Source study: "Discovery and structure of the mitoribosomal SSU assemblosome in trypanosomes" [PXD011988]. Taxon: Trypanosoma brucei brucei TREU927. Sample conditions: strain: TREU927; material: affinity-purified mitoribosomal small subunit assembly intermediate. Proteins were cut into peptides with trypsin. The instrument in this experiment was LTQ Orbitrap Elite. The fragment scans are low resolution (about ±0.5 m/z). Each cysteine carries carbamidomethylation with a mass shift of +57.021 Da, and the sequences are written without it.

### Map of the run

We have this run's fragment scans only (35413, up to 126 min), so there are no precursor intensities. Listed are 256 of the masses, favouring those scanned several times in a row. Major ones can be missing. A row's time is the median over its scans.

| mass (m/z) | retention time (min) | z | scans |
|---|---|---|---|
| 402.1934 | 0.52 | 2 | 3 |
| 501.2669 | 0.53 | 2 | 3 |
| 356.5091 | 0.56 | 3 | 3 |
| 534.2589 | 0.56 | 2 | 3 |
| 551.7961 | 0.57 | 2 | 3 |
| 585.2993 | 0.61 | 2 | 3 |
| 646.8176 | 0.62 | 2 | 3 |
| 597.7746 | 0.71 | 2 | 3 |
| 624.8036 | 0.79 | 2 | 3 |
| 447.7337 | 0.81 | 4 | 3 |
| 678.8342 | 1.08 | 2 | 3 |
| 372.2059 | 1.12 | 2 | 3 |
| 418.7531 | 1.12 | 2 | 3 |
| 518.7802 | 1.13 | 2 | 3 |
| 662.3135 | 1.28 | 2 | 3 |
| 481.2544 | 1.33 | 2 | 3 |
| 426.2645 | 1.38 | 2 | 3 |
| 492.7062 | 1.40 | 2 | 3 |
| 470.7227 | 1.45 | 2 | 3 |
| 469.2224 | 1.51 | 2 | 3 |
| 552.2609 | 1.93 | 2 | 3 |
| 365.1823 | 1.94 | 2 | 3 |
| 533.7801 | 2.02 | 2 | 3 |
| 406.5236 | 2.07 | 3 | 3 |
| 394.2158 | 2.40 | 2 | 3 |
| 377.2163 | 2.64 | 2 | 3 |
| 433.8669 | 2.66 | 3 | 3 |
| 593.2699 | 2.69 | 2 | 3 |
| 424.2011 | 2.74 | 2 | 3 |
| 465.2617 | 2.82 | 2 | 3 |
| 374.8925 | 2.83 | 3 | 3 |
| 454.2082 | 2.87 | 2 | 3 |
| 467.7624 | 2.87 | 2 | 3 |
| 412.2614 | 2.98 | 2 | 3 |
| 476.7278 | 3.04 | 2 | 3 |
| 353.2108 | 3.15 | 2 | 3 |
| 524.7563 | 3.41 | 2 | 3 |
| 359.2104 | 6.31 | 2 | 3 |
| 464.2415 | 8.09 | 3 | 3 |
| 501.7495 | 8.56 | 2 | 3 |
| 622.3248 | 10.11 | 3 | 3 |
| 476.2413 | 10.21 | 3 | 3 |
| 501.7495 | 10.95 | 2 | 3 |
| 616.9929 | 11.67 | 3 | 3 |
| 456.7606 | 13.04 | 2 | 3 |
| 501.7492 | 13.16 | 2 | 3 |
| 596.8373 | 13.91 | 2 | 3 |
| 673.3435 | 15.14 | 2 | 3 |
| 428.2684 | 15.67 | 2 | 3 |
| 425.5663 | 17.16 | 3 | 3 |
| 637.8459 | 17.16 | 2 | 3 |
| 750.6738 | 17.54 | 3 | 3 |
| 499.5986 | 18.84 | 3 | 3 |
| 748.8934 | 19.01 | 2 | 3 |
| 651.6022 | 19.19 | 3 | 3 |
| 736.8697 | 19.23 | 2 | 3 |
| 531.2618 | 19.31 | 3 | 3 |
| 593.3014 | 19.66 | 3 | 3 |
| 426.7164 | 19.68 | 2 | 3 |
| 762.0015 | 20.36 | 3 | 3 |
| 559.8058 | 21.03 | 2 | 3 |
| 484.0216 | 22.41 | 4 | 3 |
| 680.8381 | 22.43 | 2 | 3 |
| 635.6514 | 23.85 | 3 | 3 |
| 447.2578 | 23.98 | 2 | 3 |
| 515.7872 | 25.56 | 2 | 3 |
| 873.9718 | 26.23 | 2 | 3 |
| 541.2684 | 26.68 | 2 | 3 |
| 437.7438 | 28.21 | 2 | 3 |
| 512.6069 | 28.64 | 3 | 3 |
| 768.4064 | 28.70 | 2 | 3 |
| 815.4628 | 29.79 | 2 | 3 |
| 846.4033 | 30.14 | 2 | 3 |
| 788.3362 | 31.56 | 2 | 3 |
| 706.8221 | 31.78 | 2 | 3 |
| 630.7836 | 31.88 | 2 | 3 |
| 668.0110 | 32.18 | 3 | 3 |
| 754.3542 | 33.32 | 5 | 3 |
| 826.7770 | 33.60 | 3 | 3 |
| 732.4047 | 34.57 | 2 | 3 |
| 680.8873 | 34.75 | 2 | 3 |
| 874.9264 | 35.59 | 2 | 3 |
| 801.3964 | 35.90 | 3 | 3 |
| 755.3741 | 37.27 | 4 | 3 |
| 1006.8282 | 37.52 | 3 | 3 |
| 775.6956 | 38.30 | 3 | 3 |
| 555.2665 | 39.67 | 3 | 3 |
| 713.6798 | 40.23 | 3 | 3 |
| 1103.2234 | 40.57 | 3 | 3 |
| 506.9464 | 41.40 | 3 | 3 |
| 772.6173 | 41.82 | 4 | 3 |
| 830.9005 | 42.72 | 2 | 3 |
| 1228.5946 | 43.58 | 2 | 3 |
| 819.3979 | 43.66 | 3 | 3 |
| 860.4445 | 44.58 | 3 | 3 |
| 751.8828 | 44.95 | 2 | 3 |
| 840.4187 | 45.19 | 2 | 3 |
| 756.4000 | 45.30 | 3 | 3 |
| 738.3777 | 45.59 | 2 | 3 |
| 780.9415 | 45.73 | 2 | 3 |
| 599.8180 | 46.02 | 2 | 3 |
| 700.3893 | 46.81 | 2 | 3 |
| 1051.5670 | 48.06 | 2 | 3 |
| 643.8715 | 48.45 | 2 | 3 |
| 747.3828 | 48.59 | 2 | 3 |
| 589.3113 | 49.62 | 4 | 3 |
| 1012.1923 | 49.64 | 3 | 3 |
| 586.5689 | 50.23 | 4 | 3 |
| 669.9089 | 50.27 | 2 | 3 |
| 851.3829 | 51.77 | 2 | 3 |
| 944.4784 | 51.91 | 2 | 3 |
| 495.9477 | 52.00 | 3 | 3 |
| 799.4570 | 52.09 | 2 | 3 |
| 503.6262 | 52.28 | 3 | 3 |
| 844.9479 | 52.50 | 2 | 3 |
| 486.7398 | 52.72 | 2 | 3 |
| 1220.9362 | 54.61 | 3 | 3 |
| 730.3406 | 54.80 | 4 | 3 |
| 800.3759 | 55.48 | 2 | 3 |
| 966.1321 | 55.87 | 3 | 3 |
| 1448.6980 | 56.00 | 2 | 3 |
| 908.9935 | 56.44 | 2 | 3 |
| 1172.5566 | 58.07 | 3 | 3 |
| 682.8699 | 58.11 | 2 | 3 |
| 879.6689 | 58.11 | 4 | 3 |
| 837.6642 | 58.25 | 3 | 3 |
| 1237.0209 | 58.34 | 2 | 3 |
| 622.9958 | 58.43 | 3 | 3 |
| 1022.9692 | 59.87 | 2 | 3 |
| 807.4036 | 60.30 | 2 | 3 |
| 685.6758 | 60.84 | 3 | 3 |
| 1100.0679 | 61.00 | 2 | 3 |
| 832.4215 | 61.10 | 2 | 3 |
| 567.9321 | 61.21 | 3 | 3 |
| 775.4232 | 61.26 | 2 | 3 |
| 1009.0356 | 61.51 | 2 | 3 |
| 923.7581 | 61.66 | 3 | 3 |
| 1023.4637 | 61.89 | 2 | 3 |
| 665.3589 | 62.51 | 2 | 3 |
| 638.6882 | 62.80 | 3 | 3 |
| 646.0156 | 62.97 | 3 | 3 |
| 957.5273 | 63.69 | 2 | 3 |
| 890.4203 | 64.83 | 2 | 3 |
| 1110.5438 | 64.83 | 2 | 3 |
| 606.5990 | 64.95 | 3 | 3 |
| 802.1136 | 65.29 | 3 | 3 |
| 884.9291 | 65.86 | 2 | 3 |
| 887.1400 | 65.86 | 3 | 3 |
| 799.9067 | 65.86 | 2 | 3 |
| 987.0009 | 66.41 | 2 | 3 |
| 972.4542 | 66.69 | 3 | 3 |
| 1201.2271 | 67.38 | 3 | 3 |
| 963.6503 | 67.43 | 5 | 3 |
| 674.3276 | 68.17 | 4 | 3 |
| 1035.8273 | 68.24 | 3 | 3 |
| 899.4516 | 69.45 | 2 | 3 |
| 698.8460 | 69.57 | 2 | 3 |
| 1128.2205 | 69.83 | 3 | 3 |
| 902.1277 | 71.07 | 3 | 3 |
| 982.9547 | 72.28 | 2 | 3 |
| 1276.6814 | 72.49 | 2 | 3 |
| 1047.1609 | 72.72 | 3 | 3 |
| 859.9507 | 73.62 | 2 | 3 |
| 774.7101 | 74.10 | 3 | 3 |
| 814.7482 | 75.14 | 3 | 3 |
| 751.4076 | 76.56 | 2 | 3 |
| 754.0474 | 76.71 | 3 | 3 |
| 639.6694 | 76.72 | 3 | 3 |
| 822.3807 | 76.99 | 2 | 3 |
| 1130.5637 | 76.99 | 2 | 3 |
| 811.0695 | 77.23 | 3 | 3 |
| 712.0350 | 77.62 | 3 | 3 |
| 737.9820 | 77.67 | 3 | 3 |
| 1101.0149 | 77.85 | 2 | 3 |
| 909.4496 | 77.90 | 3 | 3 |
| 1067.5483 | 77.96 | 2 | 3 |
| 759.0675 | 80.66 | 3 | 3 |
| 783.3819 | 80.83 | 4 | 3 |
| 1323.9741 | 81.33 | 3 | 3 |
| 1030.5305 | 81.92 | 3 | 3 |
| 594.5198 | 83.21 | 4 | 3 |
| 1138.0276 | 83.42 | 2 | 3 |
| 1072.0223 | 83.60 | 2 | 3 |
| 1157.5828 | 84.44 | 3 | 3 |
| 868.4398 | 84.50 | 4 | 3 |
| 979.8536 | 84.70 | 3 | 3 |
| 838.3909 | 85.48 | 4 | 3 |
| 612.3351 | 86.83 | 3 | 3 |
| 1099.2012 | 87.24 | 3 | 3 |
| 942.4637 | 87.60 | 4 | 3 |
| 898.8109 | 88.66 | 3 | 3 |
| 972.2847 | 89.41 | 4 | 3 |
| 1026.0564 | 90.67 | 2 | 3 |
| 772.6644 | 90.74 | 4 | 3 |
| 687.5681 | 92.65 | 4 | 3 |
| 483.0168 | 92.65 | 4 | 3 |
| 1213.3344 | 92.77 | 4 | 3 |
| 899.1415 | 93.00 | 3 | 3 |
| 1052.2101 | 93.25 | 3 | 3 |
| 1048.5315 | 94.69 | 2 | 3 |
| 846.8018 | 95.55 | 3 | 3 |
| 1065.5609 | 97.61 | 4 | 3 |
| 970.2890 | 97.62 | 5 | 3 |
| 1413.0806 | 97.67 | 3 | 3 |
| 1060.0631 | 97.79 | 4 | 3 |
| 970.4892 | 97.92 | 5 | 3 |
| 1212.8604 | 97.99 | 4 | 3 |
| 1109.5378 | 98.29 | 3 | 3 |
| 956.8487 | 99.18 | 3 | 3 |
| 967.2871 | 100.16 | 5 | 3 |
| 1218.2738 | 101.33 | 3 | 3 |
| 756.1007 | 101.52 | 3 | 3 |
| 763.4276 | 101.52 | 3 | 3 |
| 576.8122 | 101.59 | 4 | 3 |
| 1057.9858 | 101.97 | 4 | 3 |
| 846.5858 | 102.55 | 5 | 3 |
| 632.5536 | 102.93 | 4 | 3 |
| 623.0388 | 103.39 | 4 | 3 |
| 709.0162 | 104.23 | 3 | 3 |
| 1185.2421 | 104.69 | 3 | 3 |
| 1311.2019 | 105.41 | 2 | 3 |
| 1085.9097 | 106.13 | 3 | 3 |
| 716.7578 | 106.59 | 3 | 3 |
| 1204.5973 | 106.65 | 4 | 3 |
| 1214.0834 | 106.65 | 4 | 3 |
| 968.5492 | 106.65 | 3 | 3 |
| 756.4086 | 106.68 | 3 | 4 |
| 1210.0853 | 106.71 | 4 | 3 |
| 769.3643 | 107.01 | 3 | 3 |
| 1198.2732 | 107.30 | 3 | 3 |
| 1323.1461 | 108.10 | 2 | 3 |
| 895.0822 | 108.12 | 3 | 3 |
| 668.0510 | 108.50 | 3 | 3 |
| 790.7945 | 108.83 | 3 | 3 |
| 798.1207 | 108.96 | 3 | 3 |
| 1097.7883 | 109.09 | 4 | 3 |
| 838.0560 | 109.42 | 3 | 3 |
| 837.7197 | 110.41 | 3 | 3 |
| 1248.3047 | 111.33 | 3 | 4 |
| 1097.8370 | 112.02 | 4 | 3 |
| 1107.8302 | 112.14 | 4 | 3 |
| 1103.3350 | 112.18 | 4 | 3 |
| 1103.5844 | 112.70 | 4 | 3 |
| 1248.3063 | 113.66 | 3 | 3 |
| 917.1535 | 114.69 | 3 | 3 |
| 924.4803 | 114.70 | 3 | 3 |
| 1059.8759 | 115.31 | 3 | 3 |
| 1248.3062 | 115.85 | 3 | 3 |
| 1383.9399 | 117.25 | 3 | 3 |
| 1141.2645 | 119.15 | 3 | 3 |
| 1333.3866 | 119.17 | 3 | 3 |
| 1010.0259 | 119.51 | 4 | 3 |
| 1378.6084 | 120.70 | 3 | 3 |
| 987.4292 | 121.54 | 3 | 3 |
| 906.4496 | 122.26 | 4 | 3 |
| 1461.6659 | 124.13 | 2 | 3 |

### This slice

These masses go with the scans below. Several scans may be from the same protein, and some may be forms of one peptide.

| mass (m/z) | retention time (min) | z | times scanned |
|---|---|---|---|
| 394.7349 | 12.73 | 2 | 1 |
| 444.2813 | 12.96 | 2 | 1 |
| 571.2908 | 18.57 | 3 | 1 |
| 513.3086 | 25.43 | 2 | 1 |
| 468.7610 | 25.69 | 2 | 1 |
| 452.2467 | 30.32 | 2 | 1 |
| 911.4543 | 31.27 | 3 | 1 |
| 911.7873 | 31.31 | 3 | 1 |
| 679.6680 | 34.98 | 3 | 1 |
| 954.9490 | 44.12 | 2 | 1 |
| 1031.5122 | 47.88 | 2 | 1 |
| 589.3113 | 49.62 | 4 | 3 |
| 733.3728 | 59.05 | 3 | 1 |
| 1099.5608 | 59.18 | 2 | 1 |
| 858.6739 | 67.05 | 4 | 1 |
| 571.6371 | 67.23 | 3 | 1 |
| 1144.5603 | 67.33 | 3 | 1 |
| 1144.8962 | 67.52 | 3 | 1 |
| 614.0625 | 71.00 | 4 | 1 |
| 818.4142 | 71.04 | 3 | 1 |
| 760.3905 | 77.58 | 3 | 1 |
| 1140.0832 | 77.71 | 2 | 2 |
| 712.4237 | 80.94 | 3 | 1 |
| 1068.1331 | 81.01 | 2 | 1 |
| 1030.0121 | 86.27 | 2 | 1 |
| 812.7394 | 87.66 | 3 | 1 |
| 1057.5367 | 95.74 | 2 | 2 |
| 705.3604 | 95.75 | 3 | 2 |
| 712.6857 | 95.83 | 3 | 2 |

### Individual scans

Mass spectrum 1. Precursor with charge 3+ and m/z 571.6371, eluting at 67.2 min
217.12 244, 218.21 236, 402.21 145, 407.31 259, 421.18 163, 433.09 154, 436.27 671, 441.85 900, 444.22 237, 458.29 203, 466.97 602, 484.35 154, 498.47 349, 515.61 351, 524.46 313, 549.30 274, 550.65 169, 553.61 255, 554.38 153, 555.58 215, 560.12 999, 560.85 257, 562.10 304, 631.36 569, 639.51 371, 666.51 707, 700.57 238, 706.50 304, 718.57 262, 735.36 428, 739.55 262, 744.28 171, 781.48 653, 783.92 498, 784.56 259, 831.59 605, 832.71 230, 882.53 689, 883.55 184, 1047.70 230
ID: KLELFSITDVMSMAK
How sure: firm, 99%
Labelled peaks:
ion	m/z
b7-H2O 2+	407.31
y4	436.27
y8 2+	441.85
b8 2+	466.97
b4	484.35
y9 2+	498.47
b9-H2O 2+	515.61
b9 2+	524.46
y5-H2O	549.30
b5	631.36
b11 2+	639.51
y6	666.51
b6-H2O	700.57
b6	718.57
b13-H2O 2+	739.55
y7	781.48
b14 2+	783.92
b7	831.59
b7 isotope	832.71
y8	882.53
y8 isotope	883.55
b9	1047.70

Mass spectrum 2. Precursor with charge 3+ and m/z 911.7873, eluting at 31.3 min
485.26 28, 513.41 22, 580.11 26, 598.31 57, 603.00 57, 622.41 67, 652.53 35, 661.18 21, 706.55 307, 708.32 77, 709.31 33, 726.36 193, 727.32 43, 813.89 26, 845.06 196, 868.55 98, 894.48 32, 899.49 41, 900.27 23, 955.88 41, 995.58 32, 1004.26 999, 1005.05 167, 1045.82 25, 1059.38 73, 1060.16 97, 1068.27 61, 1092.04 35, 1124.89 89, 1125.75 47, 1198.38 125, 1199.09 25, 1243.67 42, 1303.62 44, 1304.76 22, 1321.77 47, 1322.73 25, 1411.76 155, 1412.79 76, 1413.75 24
ID: EAHFLQPPTNSVPAPTCAGEDKPLR isolated at M+1
How sure: good, 85%
Labelled peaks:
ion	m/z
b4	485.26
y4	513.41
b5	598.31
y11 2+	622.41
y13 2+	706.55
b6-H2O	708.32
b6	726.36
b6 isotope	727.32
y8-NH3 or y24 3+	868.55
y19 2+	1004.26
y20 2+	1068.27
y21 2+	1124.89
y22 2+	1198.38
y11	1243.67
b12	1321.77
b12 isotope	1322.73
y13	1411.76
y13 isotope	1412.79

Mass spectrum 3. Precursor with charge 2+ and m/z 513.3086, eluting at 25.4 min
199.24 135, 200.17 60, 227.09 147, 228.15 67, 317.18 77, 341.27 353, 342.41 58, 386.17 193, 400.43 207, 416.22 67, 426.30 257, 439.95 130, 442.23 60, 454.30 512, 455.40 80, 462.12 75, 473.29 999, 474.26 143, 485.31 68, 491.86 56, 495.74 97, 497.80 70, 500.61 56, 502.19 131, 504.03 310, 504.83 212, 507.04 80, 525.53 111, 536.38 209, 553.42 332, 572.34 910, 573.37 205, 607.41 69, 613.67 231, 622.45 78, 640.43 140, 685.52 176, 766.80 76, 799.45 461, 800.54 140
ID: LLNIVSPNR
How sure: firm, 99%
Labelled peaks:
ion	m/z
a2	199.24
b2	227.09
b3	341.27
y3	386.17
y7 2+	400.43
a4	426.30
b4	454.30
b4 isotope	455.40
y4	473.29
y4 isotope	474.26
precursor-H2O 2+	504.03
b5-NH3	536.38
b5	553.42
y5	572.34
y5 isotope	573.37
b6-H2O	622.45
b6	640.43
y6	685.52
y7	799.45
y7 isotope	800.54

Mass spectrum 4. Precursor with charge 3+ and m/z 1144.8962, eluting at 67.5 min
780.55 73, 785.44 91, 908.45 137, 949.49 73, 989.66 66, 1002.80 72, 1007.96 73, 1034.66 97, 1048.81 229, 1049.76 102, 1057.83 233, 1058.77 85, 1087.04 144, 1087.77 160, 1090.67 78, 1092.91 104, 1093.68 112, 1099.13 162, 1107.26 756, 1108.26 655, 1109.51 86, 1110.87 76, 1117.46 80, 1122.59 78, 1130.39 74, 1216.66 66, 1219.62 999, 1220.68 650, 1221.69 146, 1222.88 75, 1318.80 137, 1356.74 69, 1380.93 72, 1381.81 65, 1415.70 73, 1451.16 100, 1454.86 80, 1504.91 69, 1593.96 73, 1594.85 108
ID: YAVCGRPVVQVTELWMSHVPQMSLEQCVK isolated at M+1
How sure: tentative, 60%
Labelled peaks:
ion	m/z
b9	1002.80
b18-H2O 2+	1048.81
b18 2+	1057.83
b19 2+	1107.26
y9	1122.59
y10	1219.62
y10 isotope	1220.68
y11	1318.80
b26-H2O 2+	1504.91
b27 2+	1593.96

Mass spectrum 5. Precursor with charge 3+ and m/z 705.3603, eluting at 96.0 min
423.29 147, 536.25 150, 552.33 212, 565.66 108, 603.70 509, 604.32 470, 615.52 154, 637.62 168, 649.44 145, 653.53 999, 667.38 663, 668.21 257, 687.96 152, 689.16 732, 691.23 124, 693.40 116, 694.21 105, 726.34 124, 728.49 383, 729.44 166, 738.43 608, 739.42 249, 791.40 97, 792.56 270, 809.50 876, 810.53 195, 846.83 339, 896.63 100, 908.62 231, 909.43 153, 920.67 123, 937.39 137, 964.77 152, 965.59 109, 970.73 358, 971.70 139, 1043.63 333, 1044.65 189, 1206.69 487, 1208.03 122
ID: APFDALLPAFYVAADEFTR
How sure: firm, 99%
Labelled peaks:
ion	m/z
y3	423.29
y9 2+	536.25
y4	552.33
b11 2+	603.70
b6	615.52
y5-H2O	649.44
b12 2+	653.53
y5	667.38
y5 isotope	668.21
b13 2+	689.16
b7	728.49
b7 isotope	729.44
y6	738.43
y6 isotope	739.42
y7-H2O	791.40
y7	809.50
y7 isotope	810.53
b16 2+	846.83
b9	896.63
y8	908.62
y8 isotope	909.43
y17-H2O 2+	964.77
b18 2+	970.73
b10	1043.63
b10 isotope	1044.65
b11	1206.69

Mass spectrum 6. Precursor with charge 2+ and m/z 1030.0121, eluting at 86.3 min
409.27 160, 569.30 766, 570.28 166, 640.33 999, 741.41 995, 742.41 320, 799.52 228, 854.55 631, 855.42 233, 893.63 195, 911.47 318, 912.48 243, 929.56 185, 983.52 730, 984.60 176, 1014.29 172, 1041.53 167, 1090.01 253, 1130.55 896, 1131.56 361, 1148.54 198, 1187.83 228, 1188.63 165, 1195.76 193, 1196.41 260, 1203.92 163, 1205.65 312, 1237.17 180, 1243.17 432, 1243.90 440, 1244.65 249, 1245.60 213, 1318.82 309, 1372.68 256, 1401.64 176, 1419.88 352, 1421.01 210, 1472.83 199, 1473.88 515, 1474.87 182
ID: SNALSLTELFELTACYAR
How sure: firm, 99%
Labelled peaks:
ion	m/z
y3	409.27
y4	569.30
y4 isotope	570.28
y5	640.33
y6	741.41
y6 isotope	742.41
b8-NH3	799.52
y7	854.55
y7 isotope	855.42
b9-H2O	911.47
b9	929.56
y8	983.52
y8 isotope	984.60
y9	1130.55
y9 isotope	1131.56
b11	1205.65
b12	1318.82
y11	1372.68
b13	1419.88
b13 isotope	1421.01
b14-H2O	1472.83
y12	1473.88
y12 isotope	1474.87

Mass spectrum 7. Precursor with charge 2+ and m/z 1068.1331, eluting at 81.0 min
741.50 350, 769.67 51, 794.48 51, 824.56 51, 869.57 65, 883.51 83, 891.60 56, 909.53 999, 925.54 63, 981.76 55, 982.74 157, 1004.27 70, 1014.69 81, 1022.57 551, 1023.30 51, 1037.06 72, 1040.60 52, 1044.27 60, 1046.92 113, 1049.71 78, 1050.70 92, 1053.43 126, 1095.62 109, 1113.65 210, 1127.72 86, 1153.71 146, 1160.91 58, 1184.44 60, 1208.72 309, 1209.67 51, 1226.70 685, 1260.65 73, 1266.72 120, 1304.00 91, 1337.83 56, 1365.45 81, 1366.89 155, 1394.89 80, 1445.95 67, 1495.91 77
ID: VASVALVSAALMLPAPPLSLSK
How sure: good, 90%
Labelled peaks:
ion	m/z
y7	741.50
y8-H2O	794.48
b10	869.57
y9-H2O	891.60
y9	909.53
b11	982.74
y10	1022.57
b12-H2O	1095.62
b12	1113.65
y11	1153.71
b13-H2O	1208.72
b13-H2O isotope	1209.67
b13	1226.70
y12	1266.72
y13	1337.83
b15	1394.89
y15	1495.91

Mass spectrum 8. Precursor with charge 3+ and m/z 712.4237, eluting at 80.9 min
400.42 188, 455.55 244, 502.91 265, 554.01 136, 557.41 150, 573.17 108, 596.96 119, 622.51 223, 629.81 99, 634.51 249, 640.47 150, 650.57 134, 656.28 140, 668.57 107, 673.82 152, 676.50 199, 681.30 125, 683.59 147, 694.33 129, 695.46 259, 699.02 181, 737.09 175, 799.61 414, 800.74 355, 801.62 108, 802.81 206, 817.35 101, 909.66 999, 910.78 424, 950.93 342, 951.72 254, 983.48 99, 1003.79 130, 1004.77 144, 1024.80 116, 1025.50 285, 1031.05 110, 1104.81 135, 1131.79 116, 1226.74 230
ID: VASVALVSAALMLPAPPLSLSK
How sure: tentative, 60%
Labelled peaks:
ion	m/z
y9 2+	455.55
b12 2+	557.41
b7-H2O	622.51
b7	640.47
y9	909.66
y9 isotope	910.78
y20 2+	983.48
b13	1226.74

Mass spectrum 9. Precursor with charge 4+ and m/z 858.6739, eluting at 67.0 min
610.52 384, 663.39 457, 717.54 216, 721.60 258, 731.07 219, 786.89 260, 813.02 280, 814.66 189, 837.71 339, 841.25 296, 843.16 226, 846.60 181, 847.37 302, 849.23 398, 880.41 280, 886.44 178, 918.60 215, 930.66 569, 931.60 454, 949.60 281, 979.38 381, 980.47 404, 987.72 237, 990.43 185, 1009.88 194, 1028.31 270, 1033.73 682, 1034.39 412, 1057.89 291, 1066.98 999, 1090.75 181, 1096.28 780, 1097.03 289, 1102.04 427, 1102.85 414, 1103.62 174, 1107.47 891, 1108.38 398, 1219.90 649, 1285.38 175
ID: YAVCGRPVVQVTELWMSHVPQMSLEQCVK
How sure: firm, 99%
Labelled peaks:
ion	m/z
y10 2+	610.52
y5	663.39
b14 2+	786.89
y14 2+	837.71
b15 2+ or b23-H2O 3+	880.41
b8-NH3 or b23 3+	886.44
y15 2+	930.66
b26 3+	1009.88
y26 3+	1033.73
b18 2+	1057.89
y18 2+	1102.04
b19 2+	1107.47
b21 2+	1219.90
b22 2+	1285.38

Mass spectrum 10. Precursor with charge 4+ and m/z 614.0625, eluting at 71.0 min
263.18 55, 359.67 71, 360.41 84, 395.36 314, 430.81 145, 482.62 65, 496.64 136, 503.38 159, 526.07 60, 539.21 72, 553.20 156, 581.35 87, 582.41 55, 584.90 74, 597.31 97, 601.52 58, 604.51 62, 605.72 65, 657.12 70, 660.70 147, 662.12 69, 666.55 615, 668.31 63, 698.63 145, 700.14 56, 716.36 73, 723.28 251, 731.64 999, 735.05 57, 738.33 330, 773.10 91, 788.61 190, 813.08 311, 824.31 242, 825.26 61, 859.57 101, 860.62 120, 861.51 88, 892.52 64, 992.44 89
ID: QLDLEHAAMLLNVLSHENYSR
How sure: firm, 99%
Labelled peaks:
ion	m/z
y8 2+	503.38
y13 3+	526.07
y4	539.21
b5-H2O	581.35
y17 3+	662.12
y11 2+	666.55
y5	668.31
y12 2+	723.28
b19 3+	731.64
y19 3+	738.33
y13 2+	788.61
y14 2+	824.31
y15 2+	859.57
y7	892.52
y17 2+ or b9-NH3	992.44

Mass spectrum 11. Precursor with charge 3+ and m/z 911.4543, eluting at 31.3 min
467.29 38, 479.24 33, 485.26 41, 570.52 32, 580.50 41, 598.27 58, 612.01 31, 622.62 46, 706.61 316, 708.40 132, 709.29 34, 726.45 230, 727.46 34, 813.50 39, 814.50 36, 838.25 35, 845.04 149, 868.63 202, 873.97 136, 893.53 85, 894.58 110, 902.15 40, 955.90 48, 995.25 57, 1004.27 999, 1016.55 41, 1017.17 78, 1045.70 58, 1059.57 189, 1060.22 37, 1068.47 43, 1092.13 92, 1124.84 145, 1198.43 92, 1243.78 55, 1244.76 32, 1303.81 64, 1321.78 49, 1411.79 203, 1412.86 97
ID: EAHFLQPPTNSVPAPTCAGEDKPLR
How sure: good, 90%
Labelled peaks:
ion	m/z
b4-H2O	467.29
b4	485.26
b5-H2O	580.50
b5	598.27
b11 2+	612.01
y11 2+	622.62
y13 2+	706.61
b6-H2O	708.40
b6-H2O isotope	709.29
b6	726.45
b6 isotope	727.46
y8-NH3 or y24 3+	868.63
y18 2+	955.90
y19-H2O 2+	995.25
y19 2+	1004.27
y9	1045.70
y20 2+	1068.47
y21 2+	1124.84
y22 2+	1198.43
y11	1243.78
y11 isotope	1244.76
b12-H2O	1303.81
b12	1321.78
y13	1411.79
y13 isotope	1412.86

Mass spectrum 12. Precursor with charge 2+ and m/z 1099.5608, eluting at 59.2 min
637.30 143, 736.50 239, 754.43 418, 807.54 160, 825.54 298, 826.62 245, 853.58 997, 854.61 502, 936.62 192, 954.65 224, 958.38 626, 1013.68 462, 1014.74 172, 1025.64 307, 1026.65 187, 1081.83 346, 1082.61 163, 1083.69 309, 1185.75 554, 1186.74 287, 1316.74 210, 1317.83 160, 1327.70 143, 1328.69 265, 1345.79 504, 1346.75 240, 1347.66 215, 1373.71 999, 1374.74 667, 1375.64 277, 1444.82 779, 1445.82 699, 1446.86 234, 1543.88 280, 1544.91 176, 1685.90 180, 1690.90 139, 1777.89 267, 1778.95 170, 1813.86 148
ID: LGLHSFVAGMCATPLEELPR
How sure: firm, 99%
Labelled peaks:
ion	m/z
b6-H2O	637.30
b7-H2O	736.50
b7	754.43
b8-H2O	807.54
b8	825.54
y7	853.58
y7 isotope	854.61
y8-H2O	936.62
y8	954.65
y17 2+	958.38
b10	1013.68
y9	1025.64
y9 isotope	1026.65
y10	1185.75
y10 isotope	1186.74
y11	1316.74
y11 isotope	1317.83
b13-H2O	1327.70
b13	1345.79
b13 isotope	1346.75
y12	1373.71
y12 isotope	1374.74
y13	1444.82
y13 isotope	1445.82
y14	1543.88
y14 isotope	1544.91
y15	1690.90
y16	1777.89
y16 isotope	1778.95
b17	1813.86

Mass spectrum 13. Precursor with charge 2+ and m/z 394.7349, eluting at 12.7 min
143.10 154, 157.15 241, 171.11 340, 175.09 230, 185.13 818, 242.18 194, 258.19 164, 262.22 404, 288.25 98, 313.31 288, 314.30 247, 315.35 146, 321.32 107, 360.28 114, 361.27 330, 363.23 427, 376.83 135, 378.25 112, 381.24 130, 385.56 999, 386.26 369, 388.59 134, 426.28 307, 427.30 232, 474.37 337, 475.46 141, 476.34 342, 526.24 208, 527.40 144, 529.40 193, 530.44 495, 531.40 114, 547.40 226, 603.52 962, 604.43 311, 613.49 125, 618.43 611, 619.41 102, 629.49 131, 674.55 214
ID: GIAALTSR
How sure: firm, 99%
Labelled peaks:
ion	m/z
a2	143.10
y1-H2O	157.15
b2	171.11
y1	175.09
b3	242.18
y2	262.22
b4	313.31
y3	363.23
precursor-H2O 2+	385.56
b5	426.28
y4	476.34
y5	547.40
y6	618.43
y6 isotope	619.41

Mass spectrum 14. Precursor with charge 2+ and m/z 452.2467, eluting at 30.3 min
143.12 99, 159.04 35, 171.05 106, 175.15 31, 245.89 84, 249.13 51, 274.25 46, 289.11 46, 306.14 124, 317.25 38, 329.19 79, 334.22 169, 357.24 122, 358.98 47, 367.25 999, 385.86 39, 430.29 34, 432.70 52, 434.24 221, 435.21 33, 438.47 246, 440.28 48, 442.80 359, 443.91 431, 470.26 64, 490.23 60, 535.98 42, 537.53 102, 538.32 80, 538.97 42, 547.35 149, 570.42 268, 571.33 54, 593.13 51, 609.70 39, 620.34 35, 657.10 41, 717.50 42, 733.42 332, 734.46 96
ID: AVWLCVR
How sure: good, 90%
Labelled peaks:
ion	m/z
a2	143.12
imm(W)	159.04
b2	171.05
y1	175.15
y2	274.25
a3	329.19
b3	357.24
y5 2+	367.25
y3	434.24
y3 isotope	435.21
precursor-H2O 2+	442.80
b4	470.26
y4	547.35
y5	733.42
y5 isotope	734.46

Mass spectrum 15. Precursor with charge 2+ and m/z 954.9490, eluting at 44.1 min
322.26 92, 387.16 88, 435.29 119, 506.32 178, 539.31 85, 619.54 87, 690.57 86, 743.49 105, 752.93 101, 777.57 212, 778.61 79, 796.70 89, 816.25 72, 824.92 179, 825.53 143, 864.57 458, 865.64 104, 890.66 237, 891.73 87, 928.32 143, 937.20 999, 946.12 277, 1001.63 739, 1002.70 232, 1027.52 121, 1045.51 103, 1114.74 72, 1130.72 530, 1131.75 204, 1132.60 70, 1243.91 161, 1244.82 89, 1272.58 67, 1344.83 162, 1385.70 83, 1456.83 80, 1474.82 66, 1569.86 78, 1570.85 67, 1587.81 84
ID: EMGSCTLEHSSALAIFR
How sure: firm, 99%
Labelled peaks:
ion	m/z
y2	322.26
b4-H2O	387.16
y3	435.29
y4	506.32
y5	619.54
y6	690.57
y13 2+	752.93
y7	777.57
y7 isotope	778.61
y14 2+	796.70
y15-H2O 2+	816.25
y15 2+	824.92
y8	864.57
y8 isotope	865.64
y16 2+	890.66
precursor-H2O 2+	946.12
y9	1001.63
y9 isotope	1002.70
b9-H2O	1027.52
b9	1045.51
y10	1130.72
y10 isotope	1131.75
y11	1243.91
y11 isotope	1244.82
b12-H2O	1272.58
y12	1344.83
b13-H2O	1385.70
b14-H2O	1456.83
b14	1474.82
b15-H2O	1569.86
b15-H2O isotope	1570.85
b15	1587.81

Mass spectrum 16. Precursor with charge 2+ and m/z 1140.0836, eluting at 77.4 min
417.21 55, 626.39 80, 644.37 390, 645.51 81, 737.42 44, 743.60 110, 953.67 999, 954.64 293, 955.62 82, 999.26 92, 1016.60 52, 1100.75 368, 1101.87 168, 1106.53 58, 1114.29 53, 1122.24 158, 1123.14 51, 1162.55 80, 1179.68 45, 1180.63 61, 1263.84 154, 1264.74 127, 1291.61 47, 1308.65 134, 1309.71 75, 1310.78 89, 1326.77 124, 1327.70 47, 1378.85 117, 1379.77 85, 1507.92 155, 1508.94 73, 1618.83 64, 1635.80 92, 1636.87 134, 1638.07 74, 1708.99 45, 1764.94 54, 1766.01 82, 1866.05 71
ID: QTLATGAEEDYFPLVGAVLER
How sure: firm, 99%
Labelled peaks:
ion	m/z
y3	417.21
b7-NH3	626.39
y6	644.37
y6 isotope	645.51
y7	743.60
y9	953.67
y9 isotope	954.64
b10	1016.60
y10	1100.75
y10 isotope	1101.87
b11-NH3	1162.55
b11	1179.68
y11	1263.84
y11 isotope	1264.74
b12-H2O	1308.65
b12	1326.77
b12 isotope	1327.70
y12	1378.85
y12 isotope	1379.77
y13	1507.92
y13 isotope	1508.94
b15	1635.80
y14	1636.87
y16	1764.94
y17	1866.05

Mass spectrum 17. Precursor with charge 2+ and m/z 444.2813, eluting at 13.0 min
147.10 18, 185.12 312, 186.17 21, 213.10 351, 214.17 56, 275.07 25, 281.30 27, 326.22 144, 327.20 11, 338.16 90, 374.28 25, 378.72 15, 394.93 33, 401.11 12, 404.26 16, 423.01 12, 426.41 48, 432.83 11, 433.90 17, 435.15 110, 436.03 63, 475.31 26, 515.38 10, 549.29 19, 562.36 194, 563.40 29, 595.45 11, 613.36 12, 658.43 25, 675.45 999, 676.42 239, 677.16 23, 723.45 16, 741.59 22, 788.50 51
ID: VLLSTVQK
How sure: firm, 99%
Labelled peaks:
ion	m/z
y1	147.10
a2	185.12
b2	213.10
y2	275.07
b3	326.22
y6 2+	338.16
y3	374.28
y7 2+	394.93
precursor-H2O 2+	435.15
y4	475.31
y5	562.36
y5 isotope	563.40
b6	613.36
y6-NH3	658.43
y6	675.45
y6 isotope	676.42
b7-H2O	723.45
b7	741.59
y7	788.50

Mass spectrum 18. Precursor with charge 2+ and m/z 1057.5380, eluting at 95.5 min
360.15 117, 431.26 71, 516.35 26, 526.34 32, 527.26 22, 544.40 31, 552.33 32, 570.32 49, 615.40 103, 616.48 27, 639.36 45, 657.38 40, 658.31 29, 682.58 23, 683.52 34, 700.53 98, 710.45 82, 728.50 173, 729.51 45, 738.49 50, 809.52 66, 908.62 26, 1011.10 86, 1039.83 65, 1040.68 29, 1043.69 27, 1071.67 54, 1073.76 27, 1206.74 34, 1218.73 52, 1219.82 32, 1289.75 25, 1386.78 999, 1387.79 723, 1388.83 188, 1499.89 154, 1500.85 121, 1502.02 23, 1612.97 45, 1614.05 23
The same neutral mass as scan 5, in a different charge state. Shared peaks include scan 5's b6, b7, b10, b11, y4, y6, y7 and y8.
ID: APFDALLPAFYVAADEFTR
How sure: firm, 99%
Labelled peaks:
ion	m/z
b4	431.26
y4	552.33
b6	615.40
b6 isotope	616.48
a7	700.53
b7-H2O	710.45
b7	728.50
b7 isotope	729.51
y6	738.49
y7	809.52
y8	908.62
b10	1043.69
y9	1071.67
b11	1206.74
y10	1218.73
y10 isotope	1219.82
y11	1289.75
y12	1386.78
y12 isotope	1387.79
y13	1499.89
y13 isotope	1500.85
y14	1612.97
y14 isotope	1614.05

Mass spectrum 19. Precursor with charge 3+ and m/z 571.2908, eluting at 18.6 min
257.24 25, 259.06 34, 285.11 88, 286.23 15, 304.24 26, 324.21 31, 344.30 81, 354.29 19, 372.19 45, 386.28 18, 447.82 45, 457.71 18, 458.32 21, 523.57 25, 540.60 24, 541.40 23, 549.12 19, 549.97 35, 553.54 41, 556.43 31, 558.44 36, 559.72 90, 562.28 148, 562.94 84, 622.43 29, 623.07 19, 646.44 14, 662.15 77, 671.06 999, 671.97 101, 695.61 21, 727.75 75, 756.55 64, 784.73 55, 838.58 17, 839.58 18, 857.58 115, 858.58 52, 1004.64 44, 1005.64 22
ID: GSNIPYHTFHAQLAR
How sure: firm, 99%
Labelled peaks:
ion	m/z
b3	259.06
a4	344.30
b4	372.19
y5	558.44
y10 2+	622.43
y11 2+	671.06
y13 2+	784.73

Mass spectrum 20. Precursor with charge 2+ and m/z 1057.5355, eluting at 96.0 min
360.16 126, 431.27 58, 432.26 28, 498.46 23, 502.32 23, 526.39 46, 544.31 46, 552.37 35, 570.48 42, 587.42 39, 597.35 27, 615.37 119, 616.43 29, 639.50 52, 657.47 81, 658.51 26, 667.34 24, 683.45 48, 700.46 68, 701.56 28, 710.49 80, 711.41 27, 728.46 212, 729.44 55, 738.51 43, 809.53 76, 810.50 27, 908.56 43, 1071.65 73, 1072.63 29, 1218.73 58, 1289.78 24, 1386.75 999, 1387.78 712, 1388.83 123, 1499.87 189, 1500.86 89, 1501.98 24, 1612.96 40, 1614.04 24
Same neutral mass as scan 5, in a different charge state and at about the same time. Recurring here: that scan's b6, b7, y4, y5, y6, y7 and y8.
ID: APFDALLPAFYVAADEFTR
How sure: firm, 99%
Labelled peaks:
ion	m/z
b4	431.27
b5	502.32
y4	552.37
a6	587.42
b6-H2O	597.35
b6	615.37
b6 isotope	616.43
y5	667.34
a7	700.46
b7-H2O	710.49
b7-H2O isotope	711.41
b7	728.46
b7 isotope	729.44
y6	738.51
y7	809.53
y7 isotope	810.50
y8	908.56
y9	1071.65
y9 isotope	1072.63
y10	1218.73
y11	1289.78
y12	1386.75
y12 isotope	1387.78
y13	1499.87
y13 isotope	1500.86
y14	1612.96
y14 isotope	1614.04

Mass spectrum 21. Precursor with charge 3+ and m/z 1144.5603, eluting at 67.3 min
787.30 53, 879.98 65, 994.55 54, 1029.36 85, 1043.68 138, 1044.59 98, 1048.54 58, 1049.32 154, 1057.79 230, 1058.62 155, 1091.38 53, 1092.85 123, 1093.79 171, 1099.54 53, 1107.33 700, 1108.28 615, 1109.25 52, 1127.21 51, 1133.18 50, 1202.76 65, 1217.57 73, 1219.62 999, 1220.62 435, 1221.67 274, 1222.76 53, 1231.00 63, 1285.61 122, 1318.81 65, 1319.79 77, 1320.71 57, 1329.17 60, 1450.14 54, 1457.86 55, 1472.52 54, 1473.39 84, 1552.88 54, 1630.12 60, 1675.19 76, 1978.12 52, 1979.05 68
The same neutral mass as scan 9, in a different charge state and at about the same time. Shared peaks include that scan's b18 2+, b19 2+ and b22 2+.
ID: YAVCGRPVVQVTELWMSHVPQMSLEQCVK
How sure: good, 90%
Labelled peaks:
ion	m/z
b15 2+	879.98
y8	994.55
b18-H2O 2+	1048.54
b18-NH3 2+	1049.32
b18 2+	1057.79
b19 2+	1107.33
y10	1219.62
y10 isotope	1220.62
b22 2+	1285.61
y11	1318.81
b23-H2O 2+	1319.79

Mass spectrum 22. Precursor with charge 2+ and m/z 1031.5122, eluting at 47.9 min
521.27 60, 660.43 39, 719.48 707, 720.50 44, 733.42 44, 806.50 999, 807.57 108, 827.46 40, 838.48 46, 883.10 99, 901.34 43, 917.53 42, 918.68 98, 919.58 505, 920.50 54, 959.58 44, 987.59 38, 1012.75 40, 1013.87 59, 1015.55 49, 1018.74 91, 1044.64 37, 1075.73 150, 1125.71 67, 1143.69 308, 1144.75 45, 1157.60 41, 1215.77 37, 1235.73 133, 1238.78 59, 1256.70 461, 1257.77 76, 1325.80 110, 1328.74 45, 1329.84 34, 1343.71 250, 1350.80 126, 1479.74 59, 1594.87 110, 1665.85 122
ID: IIAVADEDCGVLSPTCLTK
How sure: firm, 99%
Labelled peaks:
ion	m/z
y4	521.27
y6	719.48
y6 isotope	720.50
y7	806.50
y7 isotope	807.57
b8	827.46
y16 2+	883.10
y17 2+	918.68
y8	919.58
y8 isotope	920.50
a9	959.58
b9	987.59
y9	1018.74
b10	1044.64
y10	1075.73
b11-H2O	1125.71
b11	1143.69
b11 isotope	1144.75
y11	1235.73
b12-H2O	1238.78
b12	1256.70
b12 isotope	1257.77
b13-H2O	1325.80
b13	1343.71
y12	1350.80
y13	1479.74
y14	1594.87
y15	1665.85

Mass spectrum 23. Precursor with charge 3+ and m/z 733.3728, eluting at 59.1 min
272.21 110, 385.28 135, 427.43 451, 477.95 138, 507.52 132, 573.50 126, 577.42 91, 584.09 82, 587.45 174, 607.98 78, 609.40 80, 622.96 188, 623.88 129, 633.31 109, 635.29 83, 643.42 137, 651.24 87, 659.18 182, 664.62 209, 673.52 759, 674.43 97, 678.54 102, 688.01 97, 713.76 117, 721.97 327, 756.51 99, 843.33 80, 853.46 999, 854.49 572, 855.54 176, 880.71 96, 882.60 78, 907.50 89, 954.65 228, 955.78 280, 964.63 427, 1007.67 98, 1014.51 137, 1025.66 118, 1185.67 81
Same neutral mass as scan 12, in a different charge state and at about the same time. Recurring here: scan 12's y7, y8, y9 and y10.
ID: LGLHSFVAGMCATPLEELPR
How sure: firm, 99%
Labelled peaks:
ion	m/z
y2	272.21
y3	385.28
y7 2+	427.43
y8 2+	477.95
b10 2+	507.52
b11 2+	587.45
b12 2+	622.96
y5	643.42
y11 2+	659.18
b13 2+	673.52
y12-H2O 2+	678.54
b14 2+	721.97
y6	756.51
b16 2+	843.33
y7	853.46
y7 isotope	854.49
y16-H2O 2+	880.71
b9	882.60
b17 2+	907.50
y8	954.65
y9-H2O	1007.67
y18 2+	1014.51
y9	1025.66
y10	1185.67

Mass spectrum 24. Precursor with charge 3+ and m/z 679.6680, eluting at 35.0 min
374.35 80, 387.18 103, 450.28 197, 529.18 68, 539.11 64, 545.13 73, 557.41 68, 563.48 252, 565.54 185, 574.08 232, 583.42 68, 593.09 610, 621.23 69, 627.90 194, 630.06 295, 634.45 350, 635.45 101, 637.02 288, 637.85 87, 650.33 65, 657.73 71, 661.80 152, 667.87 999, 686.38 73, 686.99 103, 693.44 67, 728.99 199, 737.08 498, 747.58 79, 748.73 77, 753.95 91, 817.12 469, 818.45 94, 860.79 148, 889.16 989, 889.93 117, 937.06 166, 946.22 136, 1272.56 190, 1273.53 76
Against scan 15, this peptide measures about 128.10 Da heavier. Shifted by that mass: scan 15's y2 to 450.28 (y3 here), y3 to 563.48 (y4 here), y4 to 634.45 (y5 here), y5 to 747.58 (y6 here), y6 to 818.45 (y7 here).
ID: EMGSCTLEHSSALAIFRK
How sure: firm, 99%
Labelled peaks:
ion	m/z
y6 2+	374.35
b4-H2O	387.18
y3	450.28
y14 3+	545.13
y4	563.48
y10 2+	565.54
y15 3+	574.08
y16 3+	593.09
y11 2+	630.06
y5	634.45
y5 isotope	635.45
b12-H2O 2+ or y17 3+	637.02
y12 2+	686.38
b13-H2O 2+	693.44
b14-H2O 2+	728.99
y13 2+	737.08
y6	747.58
y14 2+	817.12
y7	818.45
y15 2+	860.79
y16 2+	889.16
b17-H2O 2+	937.06
b17 2+	946.22
b12-H2O	1272.56
b12-H2O isotope	1273.53

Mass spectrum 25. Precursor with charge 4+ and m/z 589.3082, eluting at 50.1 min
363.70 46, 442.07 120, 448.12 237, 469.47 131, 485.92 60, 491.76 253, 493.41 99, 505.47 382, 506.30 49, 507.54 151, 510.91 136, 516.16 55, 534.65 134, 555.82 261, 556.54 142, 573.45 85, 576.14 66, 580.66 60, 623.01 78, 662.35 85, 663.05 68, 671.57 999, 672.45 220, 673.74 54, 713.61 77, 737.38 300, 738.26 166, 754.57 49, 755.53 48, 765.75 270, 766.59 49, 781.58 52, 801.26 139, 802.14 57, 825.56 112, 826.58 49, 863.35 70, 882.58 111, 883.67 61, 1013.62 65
Relative to scan 12, the neutral mass is about 156.10 Da heavier. Shared peaks include scan 12's b7, b8 and b10.
ID: LGLHSFVAGMCATPLEELPRR
How sure: good, 90%
Labelled peaks:
ion	m/z
b9 2+ or y11-H2O 3+	442.07
y11 3+	448.12
y12 3+	491.76
y8 2+	505.47
b10 2+	507.54
y13 3+	510.91
y14 3+	534.65
y9 2+	555.82
b12 2+	623.01
y11-H2O 2+	662.35
y11 2+	671.57
b7	754.57
y13 2+	765.75
y6-H2O	781.58
y14 2+	801.26
b8	825.56
b8 isotope	826.58
b9	882.58
b9 isotope	883.67
b10	1013.62

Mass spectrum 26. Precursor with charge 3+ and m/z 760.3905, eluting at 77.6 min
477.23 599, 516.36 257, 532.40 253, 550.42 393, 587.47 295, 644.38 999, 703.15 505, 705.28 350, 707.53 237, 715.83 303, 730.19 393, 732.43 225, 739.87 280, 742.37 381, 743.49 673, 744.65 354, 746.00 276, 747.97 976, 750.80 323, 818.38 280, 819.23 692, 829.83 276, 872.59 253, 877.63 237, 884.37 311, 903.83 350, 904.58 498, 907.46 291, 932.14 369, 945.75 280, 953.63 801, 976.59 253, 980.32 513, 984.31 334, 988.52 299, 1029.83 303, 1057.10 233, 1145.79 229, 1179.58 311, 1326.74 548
The same neutral mass as scan 16, in a different charge state and at about the same time. Recurring here: that scan's b11, b12, y6, y7 and y9.
ID: QTLATGAEEDYFPLVGAVLER
How sure: good, 90%
Labelled peaks:
ion	m/z
y4	516.36
y5	587.47
y6	644.38
y7	743.49
y7 isotope	744.65
b15 2+	818.38
y14 2+	819.23
b18 2+	932.14
y9	953.63
b19 2+	988.52
b11	1179.58
b12	1326.74

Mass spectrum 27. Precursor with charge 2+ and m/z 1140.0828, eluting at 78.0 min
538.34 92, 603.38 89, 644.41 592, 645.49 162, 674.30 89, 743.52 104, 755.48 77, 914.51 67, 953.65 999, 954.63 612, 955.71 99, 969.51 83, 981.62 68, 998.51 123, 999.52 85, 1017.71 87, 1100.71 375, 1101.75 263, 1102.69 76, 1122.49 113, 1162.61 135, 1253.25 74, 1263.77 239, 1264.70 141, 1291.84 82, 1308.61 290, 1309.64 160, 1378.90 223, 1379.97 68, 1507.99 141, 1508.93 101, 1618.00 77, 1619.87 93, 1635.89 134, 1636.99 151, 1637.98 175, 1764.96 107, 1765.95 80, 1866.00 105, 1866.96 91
The same neutral mass as scan 26, at another charge and at about the same time. Shared peaks include that scan's y6, y7 and y9.
ID: QTLATGAEEDYFPLVGAVLER
How sure: firm, 99%
Labelled peaks:
ion	m/z
y6	644.41
y6 isotope	645.49
y7	743.52
b8-NH3	755.48
y9	953.65
y9 isotope	954.63
b10-H2O	998.51
y10	1100.71
y10 isotope	1101.75
b11-NH3	1162.61
y11	1263.77
y11 isotope	1264.70
b12-H2O	1308.61
y12	1378.90
y12 isotope	1379.97
y13	1507.99
y13 isotope	1508.93
b15-H2O	1618.00
y14-NH3	1619.87
b15	1635.89
y14	1636.99
y14 isotope	1637.98
y16	1764.96
y16 isotope	1765.95
y17	1866.00
y17 isotope	1866.96

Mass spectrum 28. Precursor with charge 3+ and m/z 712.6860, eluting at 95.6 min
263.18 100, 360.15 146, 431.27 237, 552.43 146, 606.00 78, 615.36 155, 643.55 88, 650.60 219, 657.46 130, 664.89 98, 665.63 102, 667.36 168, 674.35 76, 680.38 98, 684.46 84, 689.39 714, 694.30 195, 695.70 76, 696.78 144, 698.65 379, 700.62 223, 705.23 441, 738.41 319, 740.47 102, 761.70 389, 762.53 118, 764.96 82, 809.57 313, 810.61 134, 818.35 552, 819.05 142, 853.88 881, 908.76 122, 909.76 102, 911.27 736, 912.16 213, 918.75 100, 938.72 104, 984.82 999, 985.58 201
ID: unassigned

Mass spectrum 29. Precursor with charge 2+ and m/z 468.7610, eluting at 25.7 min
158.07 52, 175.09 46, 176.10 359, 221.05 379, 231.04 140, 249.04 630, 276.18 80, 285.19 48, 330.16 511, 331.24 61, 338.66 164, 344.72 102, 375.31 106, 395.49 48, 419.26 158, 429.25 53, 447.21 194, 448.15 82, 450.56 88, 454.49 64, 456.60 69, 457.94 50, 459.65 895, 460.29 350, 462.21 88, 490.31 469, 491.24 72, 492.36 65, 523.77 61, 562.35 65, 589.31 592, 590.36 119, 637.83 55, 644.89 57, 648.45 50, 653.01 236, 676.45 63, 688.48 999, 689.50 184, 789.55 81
ID: FTVVDVTR
How sure: firm, 99%
Labelled peaks:
ion	m/z
y1-NH3	158.07
y1	175.09
a2	221.05
b2-H2O	231.04
b2	249.04
y2	276.18
b3-H2O	330.16
y6 2+	344.72
y3	375.31
y7 2+	395.49
a4	419.26
b4-H2O	429.25
b4	447.21
precursor-H2O 2+	459.65
y4	490.31
y4 isotope	491.24
b5	562.35
y5	589.31
y5 isotope	590.36
y6	688.48
y6 isotope	689.50
y7	789.55

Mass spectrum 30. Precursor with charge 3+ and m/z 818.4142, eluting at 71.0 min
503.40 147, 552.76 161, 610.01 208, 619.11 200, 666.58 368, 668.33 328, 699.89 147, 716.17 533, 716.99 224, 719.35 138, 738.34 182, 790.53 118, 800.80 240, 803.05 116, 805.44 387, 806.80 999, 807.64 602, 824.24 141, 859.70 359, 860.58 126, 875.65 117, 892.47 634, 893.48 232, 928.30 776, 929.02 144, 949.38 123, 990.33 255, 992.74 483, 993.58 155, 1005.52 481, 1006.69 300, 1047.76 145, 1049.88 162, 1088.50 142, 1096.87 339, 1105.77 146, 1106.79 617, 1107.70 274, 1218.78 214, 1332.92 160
The same neutral mass as scan 10, in a different charge state and at about the same time. Shared peaks include scan 10's y5, y7, y8 2+, y11 2+, y14 2+, y15 2+ and y19 3+.
ID: QLDLEHAAMLLNVLSHENYSR
How sure: firm, 99%
Labelled peaks:
ion	m/z
y8 2+	503.40
y9 2+ or b10-H2O 2+	552.76
y10 2+	610.01
y11 2+	666.58
y5	668.33
y18 3+	699.89
b13-H2O 2+	716.17
b6-NH3	719.35
y19 3+	738.34
b7-NH3	790.53
y6	805.44
y14 2+	824.24
y15 2+	859.70
y7	892.47
y16 2+	928.30
y17 2+	992.74
y8	1005.52
y8 isotope	1006.69
b19 2+	1096.87
y19 2+	1106.79

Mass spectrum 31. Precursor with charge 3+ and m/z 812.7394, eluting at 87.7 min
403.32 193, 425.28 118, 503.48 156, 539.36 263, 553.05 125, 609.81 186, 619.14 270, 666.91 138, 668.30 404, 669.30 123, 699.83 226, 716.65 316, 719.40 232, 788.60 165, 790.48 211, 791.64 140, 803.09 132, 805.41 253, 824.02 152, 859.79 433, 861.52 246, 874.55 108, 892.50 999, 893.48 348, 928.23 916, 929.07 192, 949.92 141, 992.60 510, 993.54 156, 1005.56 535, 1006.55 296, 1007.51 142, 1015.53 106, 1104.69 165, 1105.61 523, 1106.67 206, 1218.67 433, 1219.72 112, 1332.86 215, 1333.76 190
Against scan 30, this peptide measures about 17.02 Da lighter. Shared peaks include that scan's y6, y7, y8, y8 2+, y14 2+, y15 2+, y16 2+ and y18 3+.
ID: (pyro)-QLDLEHAAMLLNVLSHENYSR
How sure: firm, 99%
Labelled peaks:
ion	m/z
y6 2+	403.32
y3	425.28
y8 2+	503.48
y4	539.36
y10 2+ or b11 2+	609.81
y16 3+	619.14
y5	668.30
y5 isotope	669.30
y18 3+	699.83
b13 2+	716.65
b6	719.40
y13 2+	788.60
b7	790.48
b7 isotope	791.64
y6	805.41
y14 2+	824.02
y15 2+	859.79
b8	861.52
y7-H2O	874.55
y7	892.50
y7 isotope	893.48
y16 2+	928.23
b17 2+	949.92
y17 2+ or b9	992.60
y8	1005.56
y9	1104.69
b10	1105.61
y10 or b11	1218.67
b12	1332.86
b12 isotope	1333.76

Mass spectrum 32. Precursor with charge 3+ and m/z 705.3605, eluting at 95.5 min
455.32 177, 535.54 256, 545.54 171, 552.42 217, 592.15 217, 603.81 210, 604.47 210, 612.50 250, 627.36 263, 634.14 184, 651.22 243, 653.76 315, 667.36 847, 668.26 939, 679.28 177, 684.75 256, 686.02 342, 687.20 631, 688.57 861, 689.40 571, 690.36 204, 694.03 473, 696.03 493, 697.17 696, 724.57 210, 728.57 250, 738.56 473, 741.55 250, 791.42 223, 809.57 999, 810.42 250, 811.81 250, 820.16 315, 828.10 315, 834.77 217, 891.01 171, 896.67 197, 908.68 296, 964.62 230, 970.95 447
The same precursor as scan 5 and at about the same time. The peaks in common include scan 5's b9, b12 2+, b18 2+, y4, y5, y6, y7 and y8.
ID: APFDALLPAFYVAADEFTR
How sure: good, 90%
Labelled peaks:
ion	m/z
y4	552.42
b12 2+	653.76
y5	667.36
y12 2+	694.03
b14 2+	724.57
b7	728.57
y6	738.56
y7	809.57
y7 isotope	810.42
b9	896.67
y8	908.68
b18 2+	970.95

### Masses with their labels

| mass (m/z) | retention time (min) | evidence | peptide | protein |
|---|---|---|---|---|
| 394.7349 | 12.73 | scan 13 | GIAALTSR | Uncharacterized protein (Q38F80) |
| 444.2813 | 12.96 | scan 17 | VLLSTVQK | Uncharacterized protein (Q38F80) |
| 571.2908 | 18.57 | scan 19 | GSNIPYHTFHAQLAR | Uncharacterized protein (Q38F80) |
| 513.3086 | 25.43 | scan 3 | LLNIVSPNR | Uncharacterized protein (Q38F80) |
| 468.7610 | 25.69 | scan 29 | FTVVDVTR | Uncharacterized protein (Q38F80) |
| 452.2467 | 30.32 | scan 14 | AVWLCVR | Uncharacterized protein (Q38F80) |
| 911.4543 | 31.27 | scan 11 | EAHFLQPPTNSVPAPTCAGEDKPLR | Uncharacterized protein (Q38F80) |
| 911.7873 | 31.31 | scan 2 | EAHFLQPPTNSVPAPTCAGEDKPLR isolated at M+1 | Uncharacterized protein (Q38F80) |
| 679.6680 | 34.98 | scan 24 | EMGSCTLEHSSALAIFRK | Uncharacterized protein (Q38F80) |
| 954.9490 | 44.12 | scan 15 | EMGSCTLEHSSALAIFR | Uncharacterized protein (Q38F80) |
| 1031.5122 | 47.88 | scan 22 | IIAVADEDCGVLSPTCLTK | Uncharacterized protein (Q38F80) |
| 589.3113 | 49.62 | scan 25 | LGLHSFVAGMCATPLEELPRR | Uncharacterized protein (Q38F80) |
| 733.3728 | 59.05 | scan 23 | LGLHSFVAGMCATPLEELPR | Uncharacterized protein (Q38F80) |
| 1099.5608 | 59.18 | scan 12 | LGLHSFVAGMCATPLEELPR | Uncharacterized protein (Q38F80) |
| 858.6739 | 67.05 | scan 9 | YAVCGRPVVQVTELWMSHVPQMSLEQCVK | Uncharacterized protein (Q38F80) |
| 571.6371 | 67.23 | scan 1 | KLELFSITDVMSMAK | Uncharacterized protein (Q38F80) |
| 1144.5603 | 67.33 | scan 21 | YAVCGRPVVQVTELWMSHVPQMSLEQCVK | Uncharacterized protein (Q38F80) |
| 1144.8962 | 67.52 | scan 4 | YAVCGRPVVQVTELWMSHVPQMSLEQCVK isolated at M+1 (uncertain) | Uncharacterized protein (Q38F80), if the peptide is right |
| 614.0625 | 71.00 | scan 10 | QLDLEHAAMLLNVLSHENYSR | Uncharacterized protein (Q38F80) |
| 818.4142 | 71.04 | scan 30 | QLDLEHAAMLLNVLSHENYSR | Uncharacterized protein (Q38F80) |
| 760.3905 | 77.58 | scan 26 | QTLATGAEEDYFPLVGAVLER | Uncharacterized protein (Q38F80) |
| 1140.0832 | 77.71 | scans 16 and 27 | QTLATGAEEDYFPLVGAVLER | Uncharacterized protein (Q38F80) |
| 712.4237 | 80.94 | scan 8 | VASVALVSAALMLPAPPLSLSK (uncertain) | Uncharacterized protein (Q38F80), if the peptide is right |
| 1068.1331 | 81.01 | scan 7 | VASVALVSAALMLPAPPLSLSK | Uncharacterized protein (Q38F80) |
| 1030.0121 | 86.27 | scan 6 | SNALSLTELFELTACYAR | Uncharacterized protein (Q38F80) |
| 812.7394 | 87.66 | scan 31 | (pyro)-QLDLEHAAMLLNVLSHENYSR | Uncharacterized protein (Q38F80) |
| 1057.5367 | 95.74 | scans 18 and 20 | APFDALLPAFYVAADEFTR | Uncharacterized protein (Q38F80) |
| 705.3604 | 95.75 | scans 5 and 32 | APFDALLPAFYVAADEFTR | Uncharacterized protein (Q38F80) |
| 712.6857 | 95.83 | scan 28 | unknown | - |

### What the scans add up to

- Scans 1, 2, 3, 5, 6, 7, 9, 10, 11, 12, 13, 14, 15, 16, 17, 18, 19, 20, 21, 22, 23, 24, 25, 26, 27, 29, 30, 31 and 32: 19 peptides of Uncharacterized protein (Tb09.160.3220, Q38F80). These scans cover residues 453-508, 524-551, 565-583, 610-624, 630-644, 658-679, 682-724, 729-749, 773-780, 797-825 and 876-902 of its 1345 residues. Scans 4 and 8 may belong here too.